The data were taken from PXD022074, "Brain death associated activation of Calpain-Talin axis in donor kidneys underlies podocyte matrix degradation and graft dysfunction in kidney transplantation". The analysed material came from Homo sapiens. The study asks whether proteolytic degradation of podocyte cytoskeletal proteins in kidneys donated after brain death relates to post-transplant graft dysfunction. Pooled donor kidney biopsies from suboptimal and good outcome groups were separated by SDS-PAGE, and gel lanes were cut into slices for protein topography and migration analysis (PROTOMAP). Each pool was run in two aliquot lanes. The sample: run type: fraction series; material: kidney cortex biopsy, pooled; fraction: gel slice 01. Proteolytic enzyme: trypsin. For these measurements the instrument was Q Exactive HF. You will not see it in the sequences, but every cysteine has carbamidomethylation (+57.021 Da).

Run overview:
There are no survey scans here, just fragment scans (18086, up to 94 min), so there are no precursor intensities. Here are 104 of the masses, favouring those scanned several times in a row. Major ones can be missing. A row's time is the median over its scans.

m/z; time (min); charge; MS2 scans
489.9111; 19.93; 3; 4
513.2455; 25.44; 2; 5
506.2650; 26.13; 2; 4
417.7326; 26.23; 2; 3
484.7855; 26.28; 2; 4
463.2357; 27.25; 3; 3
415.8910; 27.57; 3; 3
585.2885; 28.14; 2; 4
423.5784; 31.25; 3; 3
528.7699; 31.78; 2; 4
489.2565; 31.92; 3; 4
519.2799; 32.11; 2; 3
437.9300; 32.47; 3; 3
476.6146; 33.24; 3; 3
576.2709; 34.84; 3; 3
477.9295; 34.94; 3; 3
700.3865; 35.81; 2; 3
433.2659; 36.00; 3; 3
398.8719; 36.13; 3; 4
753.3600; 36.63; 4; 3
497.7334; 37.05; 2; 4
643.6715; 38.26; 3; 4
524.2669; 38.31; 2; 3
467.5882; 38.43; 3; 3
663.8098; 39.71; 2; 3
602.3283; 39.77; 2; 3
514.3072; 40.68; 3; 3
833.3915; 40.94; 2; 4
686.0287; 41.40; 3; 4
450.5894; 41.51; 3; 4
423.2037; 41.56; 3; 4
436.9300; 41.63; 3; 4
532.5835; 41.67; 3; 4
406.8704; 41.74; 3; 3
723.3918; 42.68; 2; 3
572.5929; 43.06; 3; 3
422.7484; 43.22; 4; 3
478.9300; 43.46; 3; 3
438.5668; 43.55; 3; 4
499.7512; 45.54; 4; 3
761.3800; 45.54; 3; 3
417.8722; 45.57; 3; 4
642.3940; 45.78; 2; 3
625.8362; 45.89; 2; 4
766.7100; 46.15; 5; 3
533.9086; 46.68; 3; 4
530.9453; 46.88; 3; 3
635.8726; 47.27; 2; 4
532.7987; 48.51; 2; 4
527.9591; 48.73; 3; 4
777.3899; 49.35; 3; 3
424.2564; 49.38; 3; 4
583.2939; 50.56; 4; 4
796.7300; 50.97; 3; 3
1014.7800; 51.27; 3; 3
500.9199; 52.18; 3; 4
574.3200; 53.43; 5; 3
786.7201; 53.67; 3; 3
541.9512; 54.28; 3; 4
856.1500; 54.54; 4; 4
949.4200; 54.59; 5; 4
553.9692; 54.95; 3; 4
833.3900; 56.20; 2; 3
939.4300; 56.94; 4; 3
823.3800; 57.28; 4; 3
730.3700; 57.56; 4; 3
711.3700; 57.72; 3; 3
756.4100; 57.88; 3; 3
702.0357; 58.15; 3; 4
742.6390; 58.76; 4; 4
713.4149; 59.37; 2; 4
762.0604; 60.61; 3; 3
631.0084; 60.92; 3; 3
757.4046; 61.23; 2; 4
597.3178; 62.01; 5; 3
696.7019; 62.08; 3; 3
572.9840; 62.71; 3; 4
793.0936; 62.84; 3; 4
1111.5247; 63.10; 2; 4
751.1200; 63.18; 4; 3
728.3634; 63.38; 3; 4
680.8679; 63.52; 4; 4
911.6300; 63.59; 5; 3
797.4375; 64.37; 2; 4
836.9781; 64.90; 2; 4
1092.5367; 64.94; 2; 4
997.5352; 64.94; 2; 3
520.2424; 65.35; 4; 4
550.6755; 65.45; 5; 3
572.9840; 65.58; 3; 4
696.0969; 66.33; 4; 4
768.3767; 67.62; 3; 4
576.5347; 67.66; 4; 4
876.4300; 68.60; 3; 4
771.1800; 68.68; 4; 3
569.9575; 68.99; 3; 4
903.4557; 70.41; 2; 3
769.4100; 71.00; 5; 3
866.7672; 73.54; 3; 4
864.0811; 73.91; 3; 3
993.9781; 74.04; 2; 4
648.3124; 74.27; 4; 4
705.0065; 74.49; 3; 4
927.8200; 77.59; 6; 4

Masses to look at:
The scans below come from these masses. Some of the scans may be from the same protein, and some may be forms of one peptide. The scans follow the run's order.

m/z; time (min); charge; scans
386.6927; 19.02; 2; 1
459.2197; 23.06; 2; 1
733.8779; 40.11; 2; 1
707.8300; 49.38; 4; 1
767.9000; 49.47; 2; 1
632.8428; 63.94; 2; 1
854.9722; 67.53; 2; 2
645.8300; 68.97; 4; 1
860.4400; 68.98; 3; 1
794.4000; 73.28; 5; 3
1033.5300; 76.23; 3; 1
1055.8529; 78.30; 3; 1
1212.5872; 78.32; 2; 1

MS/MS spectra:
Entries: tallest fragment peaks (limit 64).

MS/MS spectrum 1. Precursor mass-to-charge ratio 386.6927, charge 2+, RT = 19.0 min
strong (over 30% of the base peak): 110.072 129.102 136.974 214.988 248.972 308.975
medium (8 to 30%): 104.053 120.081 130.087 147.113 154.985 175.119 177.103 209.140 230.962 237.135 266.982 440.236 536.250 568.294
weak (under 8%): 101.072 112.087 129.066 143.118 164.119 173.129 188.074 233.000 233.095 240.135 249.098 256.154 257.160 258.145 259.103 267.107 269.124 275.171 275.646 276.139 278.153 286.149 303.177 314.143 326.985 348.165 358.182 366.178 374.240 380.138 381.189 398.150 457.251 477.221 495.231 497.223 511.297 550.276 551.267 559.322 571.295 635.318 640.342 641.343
What each peak is:
imm H	110.072
y1-H2O	129.102
a2	209.140
imm M	104.053
b2	237.135
y1	147.113
y1-NH3	130.087
y5	536.250
b5	495.231
y6	635.318
int. GSN	259.103
b5-H2O	477.221
y2	278.153
b4	381.189
Candidate sequences:
1) HVGSNMK - 98%

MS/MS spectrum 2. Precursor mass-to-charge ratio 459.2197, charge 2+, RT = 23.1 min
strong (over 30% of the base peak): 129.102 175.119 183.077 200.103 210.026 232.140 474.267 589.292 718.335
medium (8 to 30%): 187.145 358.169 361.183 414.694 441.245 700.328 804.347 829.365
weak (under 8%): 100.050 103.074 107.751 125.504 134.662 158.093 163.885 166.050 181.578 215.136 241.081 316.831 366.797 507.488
What each peak is:
y1	175.119
y6	718.335
y4	474.267
y2	232.140
b2-NH3	183.077
b2	200.103
y5	589.292
y7-NH3	829.365
y3	361.183
y6-H2O	700.328
y7-H2O++	414.694
y1-NH3	158.093
Candidate sequences:
1) AQEDLEGR - 99%

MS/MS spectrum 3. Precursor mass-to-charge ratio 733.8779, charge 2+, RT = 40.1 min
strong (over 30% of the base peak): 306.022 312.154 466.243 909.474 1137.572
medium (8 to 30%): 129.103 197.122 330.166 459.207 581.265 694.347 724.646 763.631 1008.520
What each peak is:
y8	909.474
y4	466.243
b3-H2O	312.154
y10	1137.572
b4	459.207
y5	581.265
y6	694.347
b3	330.166
Candidate sequences:
1) DTIEVSKLN[+0.9840]GAYR - 98%

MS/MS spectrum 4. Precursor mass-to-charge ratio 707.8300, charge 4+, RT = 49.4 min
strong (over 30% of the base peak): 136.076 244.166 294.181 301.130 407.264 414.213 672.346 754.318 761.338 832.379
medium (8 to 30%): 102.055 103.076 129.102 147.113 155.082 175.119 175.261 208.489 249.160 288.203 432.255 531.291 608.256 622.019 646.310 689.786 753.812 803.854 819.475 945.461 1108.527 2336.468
What each peak is:
imm Y	136.076
y7	832.379
y6	761.338
b13++ M+1	754.318
y9	1108.527
b13++	753.812
y8	945.461
b11++	608.256
b12++	689.786
y5	646.310
y4	531.291
imm E	102.055
y2	288.203
y1	175.119
Candidate sequences:
1) THNTCKAEGSEYQVLYIADDNEIR isolated at M+2 - 60%
2) THNTCKAEGSEYQ[+0.9840]VLYIADDNEIR isolated at M+1 - 30%
The extra dalton could be deamidation or an isotope peak.

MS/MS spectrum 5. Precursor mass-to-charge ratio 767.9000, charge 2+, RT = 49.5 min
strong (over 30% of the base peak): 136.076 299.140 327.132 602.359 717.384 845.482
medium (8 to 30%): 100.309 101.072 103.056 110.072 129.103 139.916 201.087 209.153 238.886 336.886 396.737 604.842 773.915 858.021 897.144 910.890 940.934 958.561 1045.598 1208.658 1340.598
What each peak is:
imm Y	136.076
a2	299.140
y7	717.384
b2	327.132
y8	845.482
y6	602.359
y10	1045.598
y11	1208.658
y9	958.561
Candidate sequences:
1) YYYSIKDISIGGR - 99%

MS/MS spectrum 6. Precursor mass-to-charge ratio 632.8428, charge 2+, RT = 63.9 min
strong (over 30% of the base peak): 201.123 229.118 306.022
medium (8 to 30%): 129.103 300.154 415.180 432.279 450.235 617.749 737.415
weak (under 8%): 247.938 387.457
What each peak is:
a2	201.123
b2	229.118
y1-H2O	129.103
y7	737.415
b4	415.180
b3	300.154
y4	432.279
Candidate sequences:
1) DLADLAAYTALK - 90%

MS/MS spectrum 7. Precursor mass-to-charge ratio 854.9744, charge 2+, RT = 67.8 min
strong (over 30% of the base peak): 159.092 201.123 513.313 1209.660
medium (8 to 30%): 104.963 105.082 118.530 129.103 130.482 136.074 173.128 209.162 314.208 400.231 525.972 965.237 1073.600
What each peak is:
y12	1209.660
b2	201.123
imm W	159.092
y5	513.313
b3	314.208
y4	400.231
a2	173.128
Candidate sequences:
1) TVLWPNGLSLDIPAGR - 90%

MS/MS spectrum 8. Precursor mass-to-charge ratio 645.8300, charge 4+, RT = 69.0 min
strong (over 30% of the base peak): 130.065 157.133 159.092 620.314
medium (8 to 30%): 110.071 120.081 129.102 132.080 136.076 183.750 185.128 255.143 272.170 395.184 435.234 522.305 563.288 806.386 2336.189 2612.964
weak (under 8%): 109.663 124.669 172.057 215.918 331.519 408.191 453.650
What each peak is:
imm W	159.092
y5	620.314
a2	157.133
y6	806.386
b2	185.128
imm H	110.071
imm F	120.081
y3	435.234
b5	522.305
y6-NH3++	395.184
y4	563.288
imm Y	136.076
y2	272.170
y2-NH3	255.143
Candidate sequences:
1) AITVHPEKGYLFWTEWGQYPR isolated at M+2 - 90%

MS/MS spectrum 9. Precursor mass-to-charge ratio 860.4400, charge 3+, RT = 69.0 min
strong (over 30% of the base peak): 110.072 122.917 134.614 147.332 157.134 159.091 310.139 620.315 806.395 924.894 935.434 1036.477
What each peak is:
y6	806.395
y8	1036.477
imm H	110.072
a2	157.134
y7	935.434
y5	620.315
imm W	159.091
Candidate sequences:
1) AITVHPEKGYLFWTEWGQYPR isolated at M+1 - 60%

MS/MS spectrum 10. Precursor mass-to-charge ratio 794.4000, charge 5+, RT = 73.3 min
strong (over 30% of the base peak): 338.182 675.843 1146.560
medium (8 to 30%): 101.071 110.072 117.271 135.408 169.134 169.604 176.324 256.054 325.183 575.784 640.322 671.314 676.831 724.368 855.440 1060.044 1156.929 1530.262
What each peak is:
b12++	675.843
b3	338.182
y19++	1146.560
imm H	110.072
b11++	640.322
y7	855.440
y5	671.314
b13++	724.368
imm Q	101.071
Candidate sequences:
1) SIHLSDERNLNAPVQPFEDPEHMKNVIALAFDYR isolated at M+2 - 55%

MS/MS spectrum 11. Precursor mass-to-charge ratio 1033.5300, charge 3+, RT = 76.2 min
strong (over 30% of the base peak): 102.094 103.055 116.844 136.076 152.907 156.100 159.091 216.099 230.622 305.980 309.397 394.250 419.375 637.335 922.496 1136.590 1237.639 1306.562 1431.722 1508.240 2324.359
What each peak is:
y10	1237.639
imm Y	136.076
b2	216.099
y7	922.496
imm W	159.091
y9	1136.590
Candidate sequences:
1) NTIALDFHLSQSALYWTDVVEDKIYR isolated at M+1 - 60%

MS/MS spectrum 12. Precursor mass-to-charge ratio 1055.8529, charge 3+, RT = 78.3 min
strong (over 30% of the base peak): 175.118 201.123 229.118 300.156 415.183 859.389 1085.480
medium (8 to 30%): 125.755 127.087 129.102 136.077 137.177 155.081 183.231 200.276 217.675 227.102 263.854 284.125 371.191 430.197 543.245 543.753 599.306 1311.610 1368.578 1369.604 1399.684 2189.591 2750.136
Compared with scan 6, this peptide measures about 1900.87 Da heavier. Recurring here: scan 6's b2, b3 and b4.
What each peak is:
y8	859.389
y10	1085.480
a2	201.123
b4	415.183
b2	229.118
y1	175.118
b3	300.156
int. PE	227.102
y13	1368.578
b6	599.306
y8++	430.197
y10++	543.245
int. GPE	284.125
int. GP	155.081
int. ADLA	371.191
imm Y	136.077
int. GP-CO	127.087
Candidate sequences:
1) DLADLAAYTALKFYLQGPEPEPGQGTEDR - 90%

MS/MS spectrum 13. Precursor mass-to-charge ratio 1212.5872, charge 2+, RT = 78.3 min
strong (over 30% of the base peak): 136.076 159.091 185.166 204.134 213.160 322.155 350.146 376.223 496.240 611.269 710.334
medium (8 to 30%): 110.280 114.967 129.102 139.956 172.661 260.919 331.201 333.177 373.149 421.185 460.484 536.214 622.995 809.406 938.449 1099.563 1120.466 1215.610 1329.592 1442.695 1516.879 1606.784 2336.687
What each peak is:
imm Y	136.076
b2	213.160
y6	710.334
y5	611.269
a2	185.166
imm W	159.091
y2	204.134
b3	376.223
y4	496.240
int. YWA	421.185
y7	809.406
int. YWAD	536.214
y12	1442.695
y3	333.177
int. WAD	373.149
y8	938.449
y1-H2O	129.102
Candidate sequences:
1) LVYWADAYLDYIEVVDYEGK - 99%

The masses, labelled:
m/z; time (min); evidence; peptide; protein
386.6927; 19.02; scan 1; HVGSNMK; LRP1
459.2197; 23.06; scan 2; AQEDLEGR; SLC23A1
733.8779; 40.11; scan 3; DTIEVSKLN[+0.9840]GAYR; LRP1
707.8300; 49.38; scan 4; THNTCKAEGSEYQVLYIADDNEIR isolated at M+2 (uncertain); LRP1
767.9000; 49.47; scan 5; YYYSIKDISIGGR; LAMA5
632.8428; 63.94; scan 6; DLADLAAYTALK; LAMA5
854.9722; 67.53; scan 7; TVLWPNGLSLDIPAGR; LRP1
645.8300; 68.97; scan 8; AITVHPEKGYLFWTEWGQYPR isolated at M+2; LRP1
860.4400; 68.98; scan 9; AITVHPEKGYLFWTEWGQYPR isolated at M+1 (uncertain); LRP1, if the peptide is right
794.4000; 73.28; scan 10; SIHLSDERNLNAPVQPFEDPEHMKNVIALAFDYR isolated at M+2 (uncertain); LRP1, if the peptide is right
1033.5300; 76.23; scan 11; NTIALDFHLSQSALYWTDVVEDKIYR isolated at M+1 (uncertain); LRP1, if the peptide is right
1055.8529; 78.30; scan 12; DLADLAAYTALKFYLQGPEPEPGQGTEDR; LAMA5
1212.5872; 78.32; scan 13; LVYWADAYLDYIEVVDYEGK; LRP1

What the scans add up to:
- Scans 1, 3, 4, 7, 8 and 13: 6 peptides of Prolow-density lipoprotein receptor-related protein 1 (LRP1, Q07954). These scans cover residues 380-399, 697-712, 2012-2032, 2448-2454, 3124-3136 and 3856-3879 of its 4544 residues. Scans 9, 10 and 11 may belong here too.
- Scans 5, 6 and 12: 3 peptides of Laminin subunit alpha-5 (LAMA5, O15230). These scans cover residues 287-299 and 2752-2780 of its 3695 residues.